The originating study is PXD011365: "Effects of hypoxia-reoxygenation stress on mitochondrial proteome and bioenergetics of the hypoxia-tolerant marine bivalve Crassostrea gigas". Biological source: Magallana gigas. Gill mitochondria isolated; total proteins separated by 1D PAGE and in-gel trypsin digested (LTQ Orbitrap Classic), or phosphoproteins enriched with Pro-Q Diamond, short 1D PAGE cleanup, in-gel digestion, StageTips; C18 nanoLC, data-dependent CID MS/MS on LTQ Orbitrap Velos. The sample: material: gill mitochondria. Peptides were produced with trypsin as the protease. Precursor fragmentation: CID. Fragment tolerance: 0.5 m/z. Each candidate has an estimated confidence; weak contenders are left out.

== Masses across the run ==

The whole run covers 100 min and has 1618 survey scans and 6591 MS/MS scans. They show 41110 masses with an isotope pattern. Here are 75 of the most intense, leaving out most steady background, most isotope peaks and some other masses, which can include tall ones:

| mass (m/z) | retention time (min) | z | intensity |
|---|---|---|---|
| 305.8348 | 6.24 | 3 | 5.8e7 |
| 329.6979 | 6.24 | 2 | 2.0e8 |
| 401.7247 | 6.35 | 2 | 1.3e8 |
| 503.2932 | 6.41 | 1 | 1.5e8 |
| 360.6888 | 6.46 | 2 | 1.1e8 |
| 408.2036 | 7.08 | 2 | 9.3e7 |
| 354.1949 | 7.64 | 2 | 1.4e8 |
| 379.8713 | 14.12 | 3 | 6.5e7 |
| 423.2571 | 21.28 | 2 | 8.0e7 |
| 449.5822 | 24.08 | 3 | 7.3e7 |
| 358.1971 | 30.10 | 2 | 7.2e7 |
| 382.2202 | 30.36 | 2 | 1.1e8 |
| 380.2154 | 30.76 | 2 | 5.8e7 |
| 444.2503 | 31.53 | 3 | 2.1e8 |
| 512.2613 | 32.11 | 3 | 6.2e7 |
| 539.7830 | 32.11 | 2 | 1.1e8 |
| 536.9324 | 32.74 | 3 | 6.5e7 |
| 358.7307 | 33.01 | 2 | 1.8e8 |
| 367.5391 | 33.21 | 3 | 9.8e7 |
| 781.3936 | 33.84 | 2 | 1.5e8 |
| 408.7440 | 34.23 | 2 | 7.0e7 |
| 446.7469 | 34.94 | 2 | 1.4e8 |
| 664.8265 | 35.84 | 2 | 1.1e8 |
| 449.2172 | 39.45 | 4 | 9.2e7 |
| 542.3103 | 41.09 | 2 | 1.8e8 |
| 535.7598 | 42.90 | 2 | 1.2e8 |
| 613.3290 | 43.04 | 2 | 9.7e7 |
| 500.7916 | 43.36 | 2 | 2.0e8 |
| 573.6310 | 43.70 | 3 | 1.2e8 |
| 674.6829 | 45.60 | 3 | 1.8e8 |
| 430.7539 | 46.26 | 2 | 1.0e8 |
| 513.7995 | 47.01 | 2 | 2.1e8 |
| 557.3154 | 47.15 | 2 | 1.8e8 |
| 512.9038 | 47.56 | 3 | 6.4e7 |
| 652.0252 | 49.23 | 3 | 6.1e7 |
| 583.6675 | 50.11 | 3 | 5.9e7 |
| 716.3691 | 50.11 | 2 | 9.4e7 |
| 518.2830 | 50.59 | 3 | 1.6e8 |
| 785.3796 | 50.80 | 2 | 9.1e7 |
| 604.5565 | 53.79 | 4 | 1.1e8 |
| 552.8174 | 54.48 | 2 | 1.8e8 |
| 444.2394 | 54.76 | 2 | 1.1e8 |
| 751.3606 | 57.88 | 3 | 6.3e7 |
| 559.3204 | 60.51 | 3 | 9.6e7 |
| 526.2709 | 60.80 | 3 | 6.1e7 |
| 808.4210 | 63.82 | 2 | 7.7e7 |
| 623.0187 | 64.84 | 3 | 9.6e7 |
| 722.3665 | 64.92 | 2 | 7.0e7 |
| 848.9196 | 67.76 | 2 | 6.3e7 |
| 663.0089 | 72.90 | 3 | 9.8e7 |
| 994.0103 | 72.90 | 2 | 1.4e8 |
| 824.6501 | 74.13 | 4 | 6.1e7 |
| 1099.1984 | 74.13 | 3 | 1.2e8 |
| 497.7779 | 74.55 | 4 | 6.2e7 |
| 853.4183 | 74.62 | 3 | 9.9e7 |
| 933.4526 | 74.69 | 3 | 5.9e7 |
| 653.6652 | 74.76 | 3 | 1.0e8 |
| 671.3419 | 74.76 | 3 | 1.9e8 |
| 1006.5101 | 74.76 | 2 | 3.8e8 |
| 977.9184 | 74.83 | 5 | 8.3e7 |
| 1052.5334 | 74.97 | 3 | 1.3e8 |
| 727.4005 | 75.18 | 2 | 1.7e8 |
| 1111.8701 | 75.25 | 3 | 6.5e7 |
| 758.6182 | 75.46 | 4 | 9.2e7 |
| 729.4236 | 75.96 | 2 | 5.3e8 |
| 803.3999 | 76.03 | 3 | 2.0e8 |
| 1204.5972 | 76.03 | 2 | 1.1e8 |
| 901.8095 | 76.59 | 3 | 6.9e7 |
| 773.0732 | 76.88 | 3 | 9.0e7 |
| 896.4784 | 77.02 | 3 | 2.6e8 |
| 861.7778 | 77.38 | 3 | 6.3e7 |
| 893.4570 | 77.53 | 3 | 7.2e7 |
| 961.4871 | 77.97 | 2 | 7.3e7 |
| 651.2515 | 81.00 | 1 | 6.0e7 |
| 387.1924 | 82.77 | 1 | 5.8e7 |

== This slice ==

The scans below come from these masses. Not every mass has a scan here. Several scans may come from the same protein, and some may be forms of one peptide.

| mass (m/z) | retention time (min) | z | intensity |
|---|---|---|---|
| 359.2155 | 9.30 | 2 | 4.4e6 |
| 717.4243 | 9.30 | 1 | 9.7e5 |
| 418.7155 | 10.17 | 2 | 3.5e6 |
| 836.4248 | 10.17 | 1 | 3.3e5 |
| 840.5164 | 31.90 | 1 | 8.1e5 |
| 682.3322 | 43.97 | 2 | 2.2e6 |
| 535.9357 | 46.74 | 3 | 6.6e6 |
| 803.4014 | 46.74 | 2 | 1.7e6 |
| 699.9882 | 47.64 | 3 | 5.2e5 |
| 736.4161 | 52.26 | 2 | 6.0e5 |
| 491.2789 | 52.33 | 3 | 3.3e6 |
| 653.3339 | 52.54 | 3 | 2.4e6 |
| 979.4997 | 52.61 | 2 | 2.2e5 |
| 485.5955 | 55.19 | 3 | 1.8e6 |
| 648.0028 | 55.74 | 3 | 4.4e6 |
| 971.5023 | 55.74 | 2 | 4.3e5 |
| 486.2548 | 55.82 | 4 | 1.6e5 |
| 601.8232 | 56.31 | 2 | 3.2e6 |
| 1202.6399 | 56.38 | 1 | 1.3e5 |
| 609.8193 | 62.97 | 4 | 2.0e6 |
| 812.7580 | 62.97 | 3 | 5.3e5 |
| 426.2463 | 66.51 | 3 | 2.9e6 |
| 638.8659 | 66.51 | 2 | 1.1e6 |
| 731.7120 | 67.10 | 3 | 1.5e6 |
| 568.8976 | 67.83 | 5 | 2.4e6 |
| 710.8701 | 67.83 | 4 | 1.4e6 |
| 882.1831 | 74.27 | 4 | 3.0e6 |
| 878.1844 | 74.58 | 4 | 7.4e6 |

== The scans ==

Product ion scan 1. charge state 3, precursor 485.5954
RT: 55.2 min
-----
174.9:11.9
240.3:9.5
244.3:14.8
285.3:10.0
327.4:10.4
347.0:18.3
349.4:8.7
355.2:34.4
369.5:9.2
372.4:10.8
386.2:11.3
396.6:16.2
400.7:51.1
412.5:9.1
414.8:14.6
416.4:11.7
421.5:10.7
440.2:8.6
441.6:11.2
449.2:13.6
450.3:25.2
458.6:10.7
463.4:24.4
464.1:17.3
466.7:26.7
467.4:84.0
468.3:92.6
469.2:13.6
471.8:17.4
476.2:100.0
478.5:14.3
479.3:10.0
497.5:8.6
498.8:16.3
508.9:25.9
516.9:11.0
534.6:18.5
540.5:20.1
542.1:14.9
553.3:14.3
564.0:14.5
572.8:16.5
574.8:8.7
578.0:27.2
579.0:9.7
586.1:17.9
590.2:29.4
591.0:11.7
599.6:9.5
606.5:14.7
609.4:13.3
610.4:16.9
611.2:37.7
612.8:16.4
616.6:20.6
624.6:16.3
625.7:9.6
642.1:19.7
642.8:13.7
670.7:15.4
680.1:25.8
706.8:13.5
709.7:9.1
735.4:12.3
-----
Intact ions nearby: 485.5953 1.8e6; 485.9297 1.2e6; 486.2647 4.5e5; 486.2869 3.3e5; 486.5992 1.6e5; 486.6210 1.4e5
Putative IDs:
* KDKHPYANEKPK (confidence 40%)
From: Ig-like domain-containing protein (A0A8W8KTG3, Magallana gigas), if the peptide is right
Ion assignments:
- 244.3: y2 or b2
- 355.2: b3-17 or y3-17
- 372.4: y3 or b3
- 606.5: y10(2+) or b10(2+)

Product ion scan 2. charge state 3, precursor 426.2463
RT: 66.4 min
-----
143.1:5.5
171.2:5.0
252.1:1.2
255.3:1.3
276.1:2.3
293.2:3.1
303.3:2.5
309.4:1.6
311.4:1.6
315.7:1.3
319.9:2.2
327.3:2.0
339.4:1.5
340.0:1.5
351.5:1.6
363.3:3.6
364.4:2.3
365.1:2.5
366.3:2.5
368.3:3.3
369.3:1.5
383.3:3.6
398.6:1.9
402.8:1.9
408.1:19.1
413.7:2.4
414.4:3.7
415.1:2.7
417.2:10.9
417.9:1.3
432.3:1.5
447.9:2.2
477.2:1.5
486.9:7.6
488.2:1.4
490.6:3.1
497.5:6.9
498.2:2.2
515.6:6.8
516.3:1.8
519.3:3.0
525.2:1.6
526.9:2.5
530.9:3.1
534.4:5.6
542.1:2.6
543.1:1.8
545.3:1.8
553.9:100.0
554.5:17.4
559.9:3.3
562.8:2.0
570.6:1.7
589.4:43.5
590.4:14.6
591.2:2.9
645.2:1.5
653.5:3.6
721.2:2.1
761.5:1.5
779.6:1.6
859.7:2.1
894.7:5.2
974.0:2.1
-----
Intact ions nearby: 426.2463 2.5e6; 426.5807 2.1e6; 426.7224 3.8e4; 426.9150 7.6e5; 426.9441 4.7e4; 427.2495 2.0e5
Putative IDs:
* VALVDFLTDRK (confidence 99%)
From: Luciferin 4-monooxygenase (A0A8W8HRT3, Magallana gigas)
Ion assignments:
- 303.3: y2
- 519.3: y4
- 894.7: y7
- 447.9: y7(2+)
- 497.5: y8(2+)
- 553.9: y9(2+)
- 589.4: y10(2+)
- 171.2: b2
- 383.3: b4
- 498.2: b5
- 859.7: b8

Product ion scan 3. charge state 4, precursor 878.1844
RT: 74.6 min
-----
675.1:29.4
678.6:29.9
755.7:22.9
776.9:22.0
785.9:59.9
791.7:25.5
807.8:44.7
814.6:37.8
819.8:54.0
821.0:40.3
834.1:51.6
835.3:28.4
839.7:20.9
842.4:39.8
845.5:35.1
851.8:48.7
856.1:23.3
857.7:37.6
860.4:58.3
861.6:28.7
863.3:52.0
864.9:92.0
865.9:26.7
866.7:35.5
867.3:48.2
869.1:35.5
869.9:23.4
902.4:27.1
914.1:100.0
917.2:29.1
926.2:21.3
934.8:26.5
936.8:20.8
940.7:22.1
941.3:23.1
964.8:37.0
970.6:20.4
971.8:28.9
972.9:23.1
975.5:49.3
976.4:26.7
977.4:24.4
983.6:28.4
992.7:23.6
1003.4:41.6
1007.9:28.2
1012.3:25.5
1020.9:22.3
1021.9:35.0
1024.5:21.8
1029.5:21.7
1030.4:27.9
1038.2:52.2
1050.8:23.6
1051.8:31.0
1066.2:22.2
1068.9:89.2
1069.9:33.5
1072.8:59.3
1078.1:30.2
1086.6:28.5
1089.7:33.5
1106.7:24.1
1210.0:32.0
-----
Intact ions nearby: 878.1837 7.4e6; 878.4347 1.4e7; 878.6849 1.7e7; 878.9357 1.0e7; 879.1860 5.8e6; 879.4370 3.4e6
Putative IDs:
* HPMVSNFDLSNLNTITSGAAPLGEGLTHEVMTR (confidence 90%)
From: a variant or close relative of Luciferin 4-monooxygenase (A0A8W8HRT3, Magallana gigas)
Ion assignments:
- 819.8: y16(2+)
- 863.3: y17(2+)
- 914.1: y18(2+)
- 970.6: y19(2+)
- 1078.1: y21(2+)
- 678.6: b12(2+)
- 785.9: b14(2+)
- 936.8: b17(2+)
- 964.8: b18(2+)
- 1024.5: b9-17

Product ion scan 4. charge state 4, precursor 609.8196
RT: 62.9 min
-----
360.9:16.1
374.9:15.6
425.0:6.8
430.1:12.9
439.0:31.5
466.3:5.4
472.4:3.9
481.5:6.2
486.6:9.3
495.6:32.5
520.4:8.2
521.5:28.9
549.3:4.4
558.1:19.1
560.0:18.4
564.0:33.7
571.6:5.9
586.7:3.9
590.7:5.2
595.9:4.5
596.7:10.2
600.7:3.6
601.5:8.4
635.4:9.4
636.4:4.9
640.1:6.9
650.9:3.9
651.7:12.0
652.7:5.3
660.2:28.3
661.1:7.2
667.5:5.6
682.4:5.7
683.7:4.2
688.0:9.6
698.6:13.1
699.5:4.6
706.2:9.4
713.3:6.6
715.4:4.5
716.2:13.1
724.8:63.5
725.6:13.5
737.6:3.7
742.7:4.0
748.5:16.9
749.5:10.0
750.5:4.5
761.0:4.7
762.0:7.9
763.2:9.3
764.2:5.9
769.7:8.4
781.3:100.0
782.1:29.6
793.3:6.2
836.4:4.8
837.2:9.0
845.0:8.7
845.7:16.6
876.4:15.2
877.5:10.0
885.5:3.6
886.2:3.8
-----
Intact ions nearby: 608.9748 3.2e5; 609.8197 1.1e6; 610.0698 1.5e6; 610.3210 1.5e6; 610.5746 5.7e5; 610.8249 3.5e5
Putative IDs:
* SRFEDIQLEQKPLGQFMLEK (confidence 99%)
From: Luciferin 4-monooxygenase (A0A8W8HRT3, Magallana gigas)
Ion assignments:
- 667.5: y5
- 660.2: y11(2+)
- 724.8: y12(2+)
- 781.3: y13(2+)
- 845.0: y14(2+)
- 564.0: y14(3+)
- 635.4: b5
- 748.5: b6
- 374.9: b6(2+)
- 876.4: b7
- 439.0: b7(2+)
- 495.6: b8(2+)
- 560.0: b9(2+)
- 688.0: b11(2+)
- 520.4: y4 or b4
- 636.4: b5 iso1
- 749.5: b6 iso1
- 877.5: b7 iso1

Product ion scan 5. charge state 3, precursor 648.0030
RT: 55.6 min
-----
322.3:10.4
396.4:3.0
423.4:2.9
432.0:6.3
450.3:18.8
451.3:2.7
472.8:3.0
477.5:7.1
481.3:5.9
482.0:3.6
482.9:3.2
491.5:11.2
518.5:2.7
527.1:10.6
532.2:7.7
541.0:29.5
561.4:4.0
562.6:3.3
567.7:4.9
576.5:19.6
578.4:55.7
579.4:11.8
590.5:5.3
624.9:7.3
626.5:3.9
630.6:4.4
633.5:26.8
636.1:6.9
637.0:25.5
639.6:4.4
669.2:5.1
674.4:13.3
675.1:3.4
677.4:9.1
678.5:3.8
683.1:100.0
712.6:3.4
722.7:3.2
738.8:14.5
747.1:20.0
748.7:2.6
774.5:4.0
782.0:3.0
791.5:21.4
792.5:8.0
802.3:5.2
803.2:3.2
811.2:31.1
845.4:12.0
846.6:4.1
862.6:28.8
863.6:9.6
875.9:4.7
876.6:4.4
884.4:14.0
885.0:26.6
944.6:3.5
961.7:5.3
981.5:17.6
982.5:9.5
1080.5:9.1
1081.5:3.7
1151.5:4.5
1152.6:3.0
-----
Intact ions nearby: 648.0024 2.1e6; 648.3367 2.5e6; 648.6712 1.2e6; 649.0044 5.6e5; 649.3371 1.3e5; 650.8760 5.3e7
Putative IDs:
* GVMLTHDNIVANVQQFR (confidence 99%)
From: Luciferin 4-monooxygenase (A0A8W8HRT3, Magallana gigas)
Ion assignments:
- 322.3: y2
- 450.3: y3
- 578.4: y4
- 677.4: y5
- 791.5: y6
- 862.6: y7
- 961.7: y8
- 981.5: b9
- 491.5: b9(2+)
- 1080.5: b10
- 541.0: b10(2+)
- 576.5: b11(2+)
- 633.5: b12(2+)
- 683.1: b13(2+)
- 747.1: b14(2+)
- 811.2: b15(2+)
- 561.4: y4-17
- 845.4: y7-17
- 944.6: y8-17
- 884.4: b16(2+) or y15-18(2+)
- 451.3: y3 iso1
- 579.4: y4 iso1
- 678.5: y5 iso1
- 792.5: y6 iso1
- 846.6: y7-17 iso1
- 863.6: y7 iso1
- 982.5: b9 iso1
- 1081.5: b10 iso1

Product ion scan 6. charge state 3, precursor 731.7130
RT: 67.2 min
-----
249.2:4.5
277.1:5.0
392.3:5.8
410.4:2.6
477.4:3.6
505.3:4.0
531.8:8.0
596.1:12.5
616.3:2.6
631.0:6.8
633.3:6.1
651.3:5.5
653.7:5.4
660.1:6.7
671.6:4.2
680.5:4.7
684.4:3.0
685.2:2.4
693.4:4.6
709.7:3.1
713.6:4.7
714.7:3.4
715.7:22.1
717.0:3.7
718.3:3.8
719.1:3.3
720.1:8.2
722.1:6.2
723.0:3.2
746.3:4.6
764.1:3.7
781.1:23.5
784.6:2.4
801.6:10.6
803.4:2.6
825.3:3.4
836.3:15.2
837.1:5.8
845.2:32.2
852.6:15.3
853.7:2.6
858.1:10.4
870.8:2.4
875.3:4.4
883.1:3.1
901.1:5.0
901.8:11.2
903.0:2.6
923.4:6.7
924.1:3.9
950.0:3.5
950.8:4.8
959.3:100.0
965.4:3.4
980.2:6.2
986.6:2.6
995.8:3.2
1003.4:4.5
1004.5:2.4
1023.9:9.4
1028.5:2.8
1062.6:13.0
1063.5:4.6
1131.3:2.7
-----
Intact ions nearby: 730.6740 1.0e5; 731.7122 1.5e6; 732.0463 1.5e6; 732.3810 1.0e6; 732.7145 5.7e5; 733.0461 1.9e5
Relative to scan 4, the neutral mass is about 243.13 Da lighter. Shared peaks include scan 4's y11(2+), y13(2+) and y14(2+). Shifted by that mass: scan 4's b5 to 392.3 (b3 here), b6 to 505.3 (b4 here), b7 to 633.3 (b5 here).
Putative IDs:
* FEDIQLEQKPLGQFMLEK (confidence 99%)
From: Luciferin 4-monooxygenase (A0A8W8HRT3, Magallana gigas)
Ion assignments:
- 852.6: y7
- 965.4: y8
- 1062.6: y9
- 531.8: y9(2+)
- 596.1: y10(2+)
- 660.1: y11(2+)
- 781.1: y13(2+)
- 845.2: y14(2+)
- 901.8: y15(2+)
- 959.3: y16(2+)
- 277.1: b2
- 392.3: b3
- 505.3: b4
- 633.3: b5
- 746.3: b6
- 671.6: b11(2+)
- 764.1: b13(2+)
- 715.7: y12-18(2+)
- 836.3: y14-18(2+)
- 616.3: b5-17
- 249.2: a2
- 1023.9: y17(2+) or b17(2+)
- 853.7: y7 iso1
- 1063.5: y9 iso1

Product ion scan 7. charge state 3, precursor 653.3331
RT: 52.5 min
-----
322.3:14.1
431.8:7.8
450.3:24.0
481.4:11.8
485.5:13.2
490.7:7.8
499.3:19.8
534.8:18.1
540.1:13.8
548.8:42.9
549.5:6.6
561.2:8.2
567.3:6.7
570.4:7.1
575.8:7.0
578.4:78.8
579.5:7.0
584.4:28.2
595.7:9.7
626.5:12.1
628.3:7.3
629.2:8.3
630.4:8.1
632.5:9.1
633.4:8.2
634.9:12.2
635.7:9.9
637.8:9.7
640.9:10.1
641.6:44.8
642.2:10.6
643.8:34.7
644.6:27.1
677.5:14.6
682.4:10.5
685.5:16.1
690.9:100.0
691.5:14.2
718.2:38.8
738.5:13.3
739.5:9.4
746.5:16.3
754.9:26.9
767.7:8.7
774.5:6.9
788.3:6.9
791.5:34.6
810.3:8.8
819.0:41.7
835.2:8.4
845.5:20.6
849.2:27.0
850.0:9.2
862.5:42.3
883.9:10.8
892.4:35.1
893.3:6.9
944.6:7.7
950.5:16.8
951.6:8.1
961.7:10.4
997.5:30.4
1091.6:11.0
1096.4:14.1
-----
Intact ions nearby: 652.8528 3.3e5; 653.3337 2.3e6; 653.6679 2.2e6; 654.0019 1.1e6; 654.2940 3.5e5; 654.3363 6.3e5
Relative to scan 5, the neutral mass is about 15.99 Da heavier. Shared peaks include scan 5's y2, y3, y4, y5, y6, y7 and y8. Moved by the same mass, divided by the ion's charge: scan 5's b9 to 997.5, b9(2+) to 499.3, b10(2+) to 548.8, b11(2+) to 584.4, b12(2+) to 641.6.
Putative IDs:
* GVM[+15.9949]LTHDNIVANVQQFR (confidence 99%)
From: Luciferin 4-monooxygenase (A0A8W8HRT3, Magallana gigas)
Ion assignments:
- 322.3: y2
- 450.3: y3
- 578.4: y4
- 677.5: y5
- 791.5: y6
- 862.5: y7
- 431.8: y7(2+)
- 961.7: y8
- 481.4: y8(2+)
- 997.5: b9
- 499.3: b9(2+)
- 548.8: b10(2+)
- 584.4: b11(2+)
- 641.6: b12(2+)
- 690.9: b13(2+)
- 754.9: b14(2+)
- 819.0: b15(2+)
- 892.4: b16(2+)
- 774.5: y6-17
- 845.5: y7-17
- 944.6: y8-17
- 632.5: b12-18(2+)
- 579.5: y4 iso1

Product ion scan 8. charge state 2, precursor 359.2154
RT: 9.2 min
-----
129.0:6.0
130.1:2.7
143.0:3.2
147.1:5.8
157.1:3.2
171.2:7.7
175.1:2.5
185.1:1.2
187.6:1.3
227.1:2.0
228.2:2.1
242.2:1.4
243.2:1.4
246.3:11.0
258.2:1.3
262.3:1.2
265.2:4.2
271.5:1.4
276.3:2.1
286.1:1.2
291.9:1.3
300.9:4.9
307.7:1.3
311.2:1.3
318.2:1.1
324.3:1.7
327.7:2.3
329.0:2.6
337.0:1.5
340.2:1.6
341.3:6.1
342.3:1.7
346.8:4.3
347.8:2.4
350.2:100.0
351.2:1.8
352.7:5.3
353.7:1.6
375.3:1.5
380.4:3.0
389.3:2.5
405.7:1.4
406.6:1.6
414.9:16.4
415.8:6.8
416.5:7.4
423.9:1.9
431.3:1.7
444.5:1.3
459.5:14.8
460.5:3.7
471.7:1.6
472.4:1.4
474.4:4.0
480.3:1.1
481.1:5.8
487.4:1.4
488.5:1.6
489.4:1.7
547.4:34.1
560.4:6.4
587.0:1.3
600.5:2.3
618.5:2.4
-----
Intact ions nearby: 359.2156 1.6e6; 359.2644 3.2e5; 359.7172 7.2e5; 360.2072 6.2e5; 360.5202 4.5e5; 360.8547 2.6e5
Putative IDs:
* VASALTR (confidence 85%)
From: Luciferin 4-monooxygenase (A0A8W8HRT3, Magallana gigas)
Ion assignments:
- 175.1: y1
- 276.3: y2
- 389.3: y3
- 547.4: y5
- 618.5: y6
- 171.2: b2
- 157.1: y1-18
- 600.5: y6-18
- 143.0: a2
- 350.2: parent-18(2+)

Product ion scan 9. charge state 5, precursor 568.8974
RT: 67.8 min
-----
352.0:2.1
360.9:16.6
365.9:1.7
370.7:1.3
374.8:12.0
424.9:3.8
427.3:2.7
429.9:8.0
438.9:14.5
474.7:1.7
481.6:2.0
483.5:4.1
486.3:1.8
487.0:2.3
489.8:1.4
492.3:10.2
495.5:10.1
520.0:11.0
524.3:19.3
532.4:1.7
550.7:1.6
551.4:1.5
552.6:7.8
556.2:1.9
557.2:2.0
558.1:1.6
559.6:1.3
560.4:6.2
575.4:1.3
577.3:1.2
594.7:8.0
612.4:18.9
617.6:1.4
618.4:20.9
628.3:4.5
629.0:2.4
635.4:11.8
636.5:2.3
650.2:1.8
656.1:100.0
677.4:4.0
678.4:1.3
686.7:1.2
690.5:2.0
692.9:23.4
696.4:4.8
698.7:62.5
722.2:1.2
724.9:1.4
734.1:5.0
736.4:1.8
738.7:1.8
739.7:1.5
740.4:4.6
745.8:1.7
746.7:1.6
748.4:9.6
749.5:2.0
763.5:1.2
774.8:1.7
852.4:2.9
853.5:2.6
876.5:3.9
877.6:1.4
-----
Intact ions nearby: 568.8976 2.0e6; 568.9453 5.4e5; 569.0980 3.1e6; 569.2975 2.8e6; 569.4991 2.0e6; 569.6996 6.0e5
Relative to scan 4, this peptide measures about 404.20 Da heavier. The peaks in common include scan 4's b5, b6, b6(2+), b7, b7(2+) and b8(2+). Moved by the same mass, divided by the ion's charge: scan 4's y14(3+) to 698.7 (y17(3+) here).
Putative IDs:
* SRFEDIQLEQKPLGQFMLEKFEK (confidence 99%)
From: Luciferin 4-monooxygenase (A0A8W8HRT3, Magallana gigas)
Ion assignments:
- 734.1: y12(2+)
- 656.1: y16(3+)
- 698.7: y17(3+)
- 635.4: b5
- 748.4: b6
- 374.8: b6(2+)
- 876.5: b7
- 438.9: b7(2+)
- 495.5: b8(2+)
- 492.3: a4
- 618.4: b5-17 or y15(3+)
- 636.5: b5 iso1
- 749.5: b6 iso1
- 877.6: b7 iso1

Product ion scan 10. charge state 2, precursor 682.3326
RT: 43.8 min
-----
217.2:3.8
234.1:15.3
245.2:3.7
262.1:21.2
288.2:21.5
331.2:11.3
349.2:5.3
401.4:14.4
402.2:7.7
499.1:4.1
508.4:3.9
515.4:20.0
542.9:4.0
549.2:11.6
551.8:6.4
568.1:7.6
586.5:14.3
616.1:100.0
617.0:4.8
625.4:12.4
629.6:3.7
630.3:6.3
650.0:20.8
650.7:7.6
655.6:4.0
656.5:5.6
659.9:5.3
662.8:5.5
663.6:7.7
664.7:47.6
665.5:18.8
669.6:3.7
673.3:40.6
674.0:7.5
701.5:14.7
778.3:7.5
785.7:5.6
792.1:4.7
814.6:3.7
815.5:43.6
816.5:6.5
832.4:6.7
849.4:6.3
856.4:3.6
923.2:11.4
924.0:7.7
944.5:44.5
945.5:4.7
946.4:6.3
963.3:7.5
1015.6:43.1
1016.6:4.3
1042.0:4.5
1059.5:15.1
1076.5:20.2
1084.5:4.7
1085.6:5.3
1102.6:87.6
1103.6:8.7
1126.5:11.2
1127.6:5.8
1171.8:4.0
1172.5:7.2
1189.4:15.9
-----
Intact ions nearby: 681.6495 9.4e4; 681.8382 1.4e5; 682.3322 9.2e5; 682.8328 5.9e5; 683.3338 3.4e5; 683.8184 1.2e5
Putative IDs:
* NFSAENDANILR (confidence 99%)
From: Annexin (A0A8W8MLQ5, Magallana gigas)
Ion assignments:
- 288.2: y2
- 401.4: y3
- 515.4: y4
- 586.5: y5
- 701.5: y6
- 815.5: y7
- 944.5: y8
- 1015.6: y9
- 508.4: y9(2+)
- 1102.6: y10
- 625.4: y11(2+)
- 262.1: b2
- 349.2: b3
- 549.2: b5
- 778.3: b7
- 849.4: b8
- 963.3: b9
- 1076.5: b10
- 1084.5: y10-18
- 1085.6: y10-17
- 245.2: b2-17
- 331.2: b3-18
- 832.4: b8-17
- 946.4: b9-17
- 1059.5: b10-17
- 1172.5: b11-17
- 234.1: a2
- 673.3: parent-18(2+)
- 816.5: y7 iso1
- 1016.6: y9 iso1
- 1103.6: y10 iso1

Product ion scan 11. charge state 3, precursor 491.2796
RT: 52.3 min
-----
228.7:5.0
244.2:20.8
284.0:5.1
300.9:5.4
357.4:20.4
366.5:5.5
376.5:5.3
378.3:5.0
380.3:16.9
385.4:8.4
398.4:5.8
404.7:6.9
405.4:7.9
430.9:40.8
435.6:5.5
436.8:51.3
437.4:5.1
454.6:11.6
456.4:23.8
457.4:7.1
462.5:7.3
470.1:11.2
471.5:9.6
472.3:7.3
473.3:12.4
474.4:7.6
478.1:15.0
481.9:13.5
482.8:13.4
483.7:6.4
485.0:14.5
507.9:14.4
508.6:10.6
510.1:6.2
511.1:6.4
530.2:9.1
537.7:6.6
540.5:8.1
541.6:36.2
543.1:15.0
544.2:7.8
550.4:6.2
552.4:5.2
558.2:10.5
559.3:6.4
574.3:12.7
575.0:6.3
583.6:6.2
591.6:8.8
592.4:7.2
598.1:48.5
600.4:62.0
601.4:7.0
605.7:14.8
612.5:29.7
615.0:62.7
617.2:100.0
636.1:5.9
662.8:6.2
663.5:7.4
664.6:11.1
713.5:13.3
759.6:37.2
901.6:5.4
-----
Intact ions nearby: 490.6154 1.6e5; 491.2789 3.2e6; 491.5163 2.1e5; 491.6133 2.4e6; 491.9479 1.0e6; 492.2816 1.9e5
Putative IDs:
* LRGGVEFIDQIPK (confidence 99%)
From: Luciferin 4-monooxygenase (A0A8W8HRT3, Magallana gigas)
Ion assignments:
- 244.2: y2
- 600.4: y5
- 713.5: y6
- 430.9: y7(2+)
- 612.5: b6
- 759.6: b7
- 380.3: b7(2+)
- 436.8: b8(2+)
- 558.2: b10(2+)
- 615.0: b11(2+)
- 663.5: b12(2+)
- 357.4: y3 or y6(2+)
- 601.4: y5 iso1

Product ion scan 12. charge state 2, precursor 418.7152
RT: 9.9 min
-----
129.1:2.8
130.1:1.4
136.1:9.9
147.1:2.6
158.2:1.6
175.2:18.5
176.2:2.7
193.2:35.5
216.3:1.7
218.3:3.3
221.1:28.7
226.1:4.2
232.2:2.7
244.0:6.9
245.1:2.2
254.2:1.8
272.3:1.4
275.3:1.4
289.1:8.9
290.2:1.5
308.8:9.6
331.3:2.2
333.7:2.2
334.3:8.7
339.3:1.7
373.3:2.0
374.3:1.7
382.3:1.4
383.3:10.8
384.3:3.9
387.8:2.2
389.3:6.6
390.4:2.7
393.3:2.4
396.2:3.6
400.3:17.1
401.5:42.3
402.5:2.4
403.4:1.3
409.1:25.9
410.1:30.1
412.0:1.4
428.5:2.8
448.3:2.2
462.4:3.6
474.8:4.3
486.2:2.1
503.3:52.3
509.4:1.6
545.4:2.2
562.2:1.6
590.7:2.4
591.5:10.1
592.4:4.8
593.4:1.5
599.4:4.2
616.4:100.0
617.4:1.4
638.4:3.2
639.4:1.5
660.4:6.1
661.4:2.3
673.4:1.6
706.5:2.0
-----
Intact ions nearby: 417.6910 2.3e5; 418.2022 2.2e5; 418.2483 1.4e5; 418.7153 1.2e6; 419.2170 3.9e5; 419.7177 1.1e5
Putative IDs:
* GYLNNQK (confidence 95%)
From: Luciferin 4-monooxygenase (A0A8W8HRT3, Magallana gigas)
Ion assignments:
- 147.1: y1
- 389.3: y3
- 503.3: y4
- 616.4: y5
- 308.8: y5(2+)
- 221.1: b2
- 334.3: b3
- 448.3: b4
- 599.4: y5-17
- 545.4: b5-17
- 193.2: a2
- 410.1: parent-18(2+)
- 136.1: Imm-Y
- 617.4: y5 iso1

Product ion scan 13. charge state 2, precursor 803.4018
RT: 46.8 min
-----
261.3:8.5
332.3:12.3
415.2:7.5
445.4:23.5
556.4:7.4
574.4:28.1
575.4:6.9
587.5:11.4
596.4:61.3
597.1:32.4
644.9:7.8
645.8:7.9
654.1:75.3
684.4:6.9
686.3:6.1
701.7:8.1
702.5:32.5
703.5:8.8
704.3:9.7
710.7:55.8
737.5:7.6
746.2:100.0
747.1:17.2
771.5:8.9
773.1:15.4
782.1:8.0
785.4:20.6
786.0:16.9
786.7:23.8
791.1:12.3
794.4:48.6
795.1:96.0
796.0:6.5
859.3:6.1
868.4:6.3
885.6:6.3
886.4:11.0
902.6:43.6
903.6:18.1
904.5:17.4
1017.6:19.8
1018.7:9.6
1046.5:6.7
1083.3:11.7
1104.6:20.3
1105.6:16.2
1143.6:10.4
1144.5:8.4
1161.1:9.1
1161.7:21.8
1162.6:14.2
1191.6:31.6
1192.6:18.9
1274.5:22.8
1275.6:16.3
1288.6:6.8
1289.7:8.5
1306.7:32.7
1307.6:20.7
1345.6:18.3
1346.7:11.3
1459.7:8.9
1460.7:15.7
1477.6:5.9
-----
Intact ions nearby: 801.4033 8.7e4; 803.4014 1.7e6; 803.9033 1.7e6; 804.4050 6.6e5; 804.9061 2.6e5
Putative IDs:
* DAIDSSDSLKELANK (confidence 99%)
From: Luciferin 4-monooxygenase (A0A8W8HRT3, Magallana gigas)
Ion assignments:
- 261.3: y2
- 332.3: y3
- 445.4: y4
- 574.4: y5
- 702.5: y6
- 902.6: y8
- 1017.6: y9
- 1104.6: y10
- 1191.6: y11
- 596.4: y11(2+)
- 1306.7: y12
- 654.1: y12(2+)
- 710.7: y13(2+)
- 746.2: y14(2+)
- 415.2: b4
- 704.3: b7
- 791.1: b8
- 1161.7: b11
- 1274.5: b12
- 1345.6: b13
- 1459.7: b14
- 556.4: y5-18
- 684.4: y6-18
- 885.6: y8-17
- 587.5: y11-18(2+)
- 1288.6: y12-18
- 1289.7: y12-17
- 644.9: y12-18(2+)
- 686.3: b7-18
- 886.4: b9-18
- 1143.6: b11-18
- 794.4: parent-18(2+)
- 575.4: y5 iso1
- 703.5: y6 iso1
- 903.6: y8 iso1
- 1018.7: y9 iso1
- 1105.6: y10 iso1
- 1162.6: b11 iso1
- 1192.6: y11 iso1
- 1275.6: b12 iso1
- 1307.6: y12 iso1
- 1346.7: b13 iso1

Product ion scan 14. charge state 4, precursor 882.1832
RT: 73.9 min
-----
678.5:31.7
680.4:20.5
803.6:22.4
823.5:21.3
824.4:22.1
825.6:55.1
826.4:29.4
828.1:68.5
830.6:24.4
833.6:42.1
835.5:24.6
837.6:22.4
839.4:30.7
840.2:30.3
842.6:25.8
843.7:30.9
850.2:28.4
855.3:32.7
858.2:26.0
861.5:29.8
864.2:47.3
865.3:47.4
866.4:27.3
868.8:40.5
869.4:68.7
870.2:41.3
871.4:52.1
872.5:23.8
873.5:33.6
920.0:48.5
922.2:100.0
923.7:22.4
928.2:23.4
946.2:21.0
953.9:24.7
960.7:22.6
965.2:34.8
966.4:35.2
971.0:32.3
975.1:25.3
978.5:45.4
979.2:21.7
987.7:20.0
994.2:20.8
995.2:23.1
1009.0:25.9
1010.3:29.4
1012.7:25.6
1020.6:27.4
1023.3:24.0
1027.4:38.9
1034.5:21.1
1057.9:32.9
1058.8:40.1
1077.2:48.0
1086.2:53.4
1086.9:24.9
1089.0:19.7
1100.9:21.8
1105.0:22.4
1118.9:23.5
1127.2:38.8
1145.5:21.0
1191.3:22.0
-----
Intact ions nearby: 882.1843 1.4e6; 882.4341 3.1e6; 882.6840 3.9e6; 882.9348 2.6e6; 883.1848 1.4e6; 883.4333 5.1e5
Against scan 3, this peptide measures about 16.00 Da heavier. Shared peaks include that scan's b12(2+) and b18(2+). Moved by the same mass, divided by the ion's charge: that scan's y16(2+) to 828.1, y17(2+) to 871.4, y18(2+) to 922.2, y19(2+) to 978.5, y21(2+) to 1086.2.
Putative IDs:
* HPMVSNFDLSNLNTITSGAAPLGEGLTHEVM[+15.9949]TR (confidence 90%)
From: a variant or close relative of Luciferin 4-monooxygenase (A0A8W8HRT3, Magallana gigas)
Ion assignments:
- 828.1: y16(2+)
- 871.4: y17(2+)
- 922.2: y18(2+)
- 978.5: y19(2+)
- 1086.2: y21(2+)
- 678.5: b12(2+)
- 842.6: b15(2+)
- 965.2: b18(2+)

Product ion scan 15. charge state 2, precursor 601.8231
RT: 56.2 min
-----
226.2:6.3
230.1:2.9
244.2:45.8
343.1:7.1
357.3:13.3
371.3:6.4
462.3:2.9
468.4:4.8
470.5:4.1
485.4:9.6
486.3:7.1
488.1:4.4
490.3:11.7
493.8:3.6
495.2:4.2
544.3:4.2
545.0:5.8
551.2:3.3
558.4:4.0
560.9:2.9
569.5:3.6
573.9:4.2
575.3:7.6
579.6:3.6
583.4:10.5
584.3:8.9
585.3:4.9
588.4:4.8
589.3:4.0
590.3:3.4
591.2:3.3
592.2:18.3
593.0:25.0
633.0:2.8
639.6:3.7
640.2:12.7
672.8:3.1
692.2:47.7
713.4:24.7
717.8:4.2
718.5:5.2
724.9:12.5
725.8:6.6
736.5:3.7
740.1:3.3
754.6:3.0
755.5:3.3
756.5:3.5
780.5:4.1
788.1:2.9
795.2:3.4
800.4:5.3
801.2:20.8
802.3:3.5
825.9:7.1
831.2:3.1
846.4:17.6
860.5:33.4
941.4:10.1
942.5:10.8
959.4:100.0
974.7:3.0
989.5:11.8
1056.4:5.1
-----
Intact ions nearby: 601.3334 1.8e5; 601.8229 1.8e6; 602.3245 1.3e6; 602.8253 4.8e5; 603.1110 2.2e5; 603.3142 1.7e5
Against scan 11, this peptide measures about 269.19 Da lighter. The peaks in common include that scan's y2 and y6. Shifted by that mass: that scan's b6 to 343.1 (b4 here), b7 to 490.3 (b5 here).
Putative IDs:
* GGVEFIDQIPK (confidence 99%)
From: Luciferin 4-monooxygenase (A0A8W8HRT3, Magallana gigas)
Ion assignments:
- 244.2: y2
- 357.3: y3
- 485.4: y4
- 713.4: y6
- 860.5: y7
- 989.5: y8
- 495.2: y8(2+)
- 343.1: b4
- 490.3: b5
- 718.5: b7
- 846.4: b8
- 959.4: b9
- 226.2: y2-18
- 468.4: y4-17
- 583.4: y5-17
- 941.4: b9-18
- 942.5: b9-17
- 575.3: a6
- 593.0: parent-18(2+)

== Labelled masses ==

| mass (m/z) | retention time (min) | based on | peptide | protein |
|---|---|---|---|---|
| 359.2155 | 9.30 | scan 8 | VASALTR | Luciferin 4-monooxygenase (A0A8W8HRT3) |
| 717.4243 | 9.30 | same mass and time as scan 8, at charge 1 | VASALTR | Luciferin 4-monooxygenase (A0A8W8HRT3) |
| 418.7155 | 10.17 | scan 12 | GYLNNQK | Luciferin 4-monooxygenase (A0A8W8HRT3) |
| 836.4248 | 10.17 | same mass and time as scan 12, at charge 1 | GYLNNQK | Luciferin 4-monooxygenase (A0A8W8HRT3) |
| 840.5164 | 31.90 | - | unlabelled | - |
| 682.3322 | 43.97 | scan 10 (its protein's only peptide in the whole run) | NFSAENDANILR | Annexin (A0A8W8MLQ5) (rests on one peptide) |
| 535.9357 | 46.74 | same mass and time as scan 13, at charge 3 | DAIDSSDSLKELANK | Luciferin 4-monooxygenase (A0A8W8HRT3) |
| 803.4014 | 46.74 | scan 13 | DAIDSSDSLKELANK | Luciferin 4-monooxygenase (A0A8W8HRT3) |
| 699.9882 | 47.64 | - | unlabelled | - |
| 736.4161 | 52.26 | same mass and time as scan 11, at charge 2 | LRGGVEFIDQIPK | Luciferin 4-monooxygenase (A0A8W8HRT3) |
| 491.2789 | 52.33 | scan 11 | LRGGVEFIDQIPK | Luciferin 4-monooxygenase (A0A8W8HRT3) |
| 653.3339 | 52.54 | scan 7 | GVM[+15.9949]LTHDNIVANVQQFR | Luciferin 4-monooxygenase (A0A8W8HRT3) |
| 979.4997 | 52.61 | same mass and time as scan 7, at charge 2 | GVM[+15.9949]LTHDNIVANVQQFR | Luciferin 4-monooxygenase (A0A8W8HRT3) |
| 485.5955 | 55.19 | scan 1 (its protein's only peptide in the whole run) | KDKHPYANEKPK (only a guess) | Ig-like domain-containing protein (A0A8W8KTG3), if the peptide is right (rests on one peptide) |
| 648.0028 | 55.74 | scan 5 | GVMLTHDNIVANVQQFR | Luciferin 4-monooxygenase (A0A8W8HRT3) |
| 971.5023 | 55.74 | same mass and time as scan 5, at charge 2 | GVMLTHDNIVANVQQFR | Luciferin 4-monooxygenase (A0A8W8HRT3) |
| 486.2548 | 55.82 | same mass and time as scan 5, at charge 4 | GVMLTHDNIVANVQQFR | Luciferin 4-monooxygenase (A0A8W8HRT3) |
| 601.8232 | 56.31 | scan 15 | GGVEFIDQIPK | Luciferin 4-monooxygenase (A0A8W8HRT3) |
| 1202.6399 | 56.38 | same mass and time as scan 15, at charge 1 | GGVEFIDQIPK | Luciferin 4-monooxygenase (A0A8W8HRT3) |
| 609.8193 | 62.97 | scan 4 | SRFEDIQLEQKPLGQFMLEK | Luciferin 4-monooxygenase (A0A8W8HRT3) |
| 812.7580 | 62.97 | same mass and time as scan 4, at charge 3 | SRFEDIQLEQKPLGQFMLEK | Luciferin 4-monooxygenase (A0A8W8HRT3) |
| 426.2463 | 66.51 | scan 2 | VALVDFLTDRK | Luciferin 4-monooxygenase (A0A8W8HRT3) |
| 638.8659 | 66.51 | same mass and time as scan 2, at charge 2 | VALVDFLTDRK | Luciferin 4-monooxygenase (A0A8W8HRT3) |
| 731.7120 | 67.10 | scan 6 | FEDIQLEQKPLGQFMLEK | Luciferin 4-monooxygenase (A0A8W8HRT3) |
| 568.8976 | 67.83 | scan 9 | SRFEDIQLEQKPLGQFMLEKFEK | Luciferin 4-monooxygenase (A0A8W8HRT3) |
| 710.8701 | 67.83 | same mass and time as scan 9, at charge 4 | SRFEDIQLEQKPLGQFMLEKFEK | Luciferin 4-monooxygenase (A0A8W8HRT3) |
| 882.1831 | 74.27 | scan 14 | HPMVSNFDLSNLNTITSGAAPLGEGLTHEVM[+15.9949]TR | a variant or close relative of Luciferin 4-monooxygenase (A0A8W8HRT3) |
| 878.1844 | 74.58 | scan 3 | HPMVSNFDLSNLNTITSGAAPLGEGLTHEVMTR | a variant or close relative of Luciferin 4-monooxygenase (A0A8W8HRT3) |

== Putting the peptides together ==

- Scans 2, 3, 4, 5, 6, 7, 8, 9, 11, 12, 13, 14 and 15: 11 peptides of Luciferin 4-monooxygenase (A0A8W8HRT3, Magallana gigas) or of its close relatives.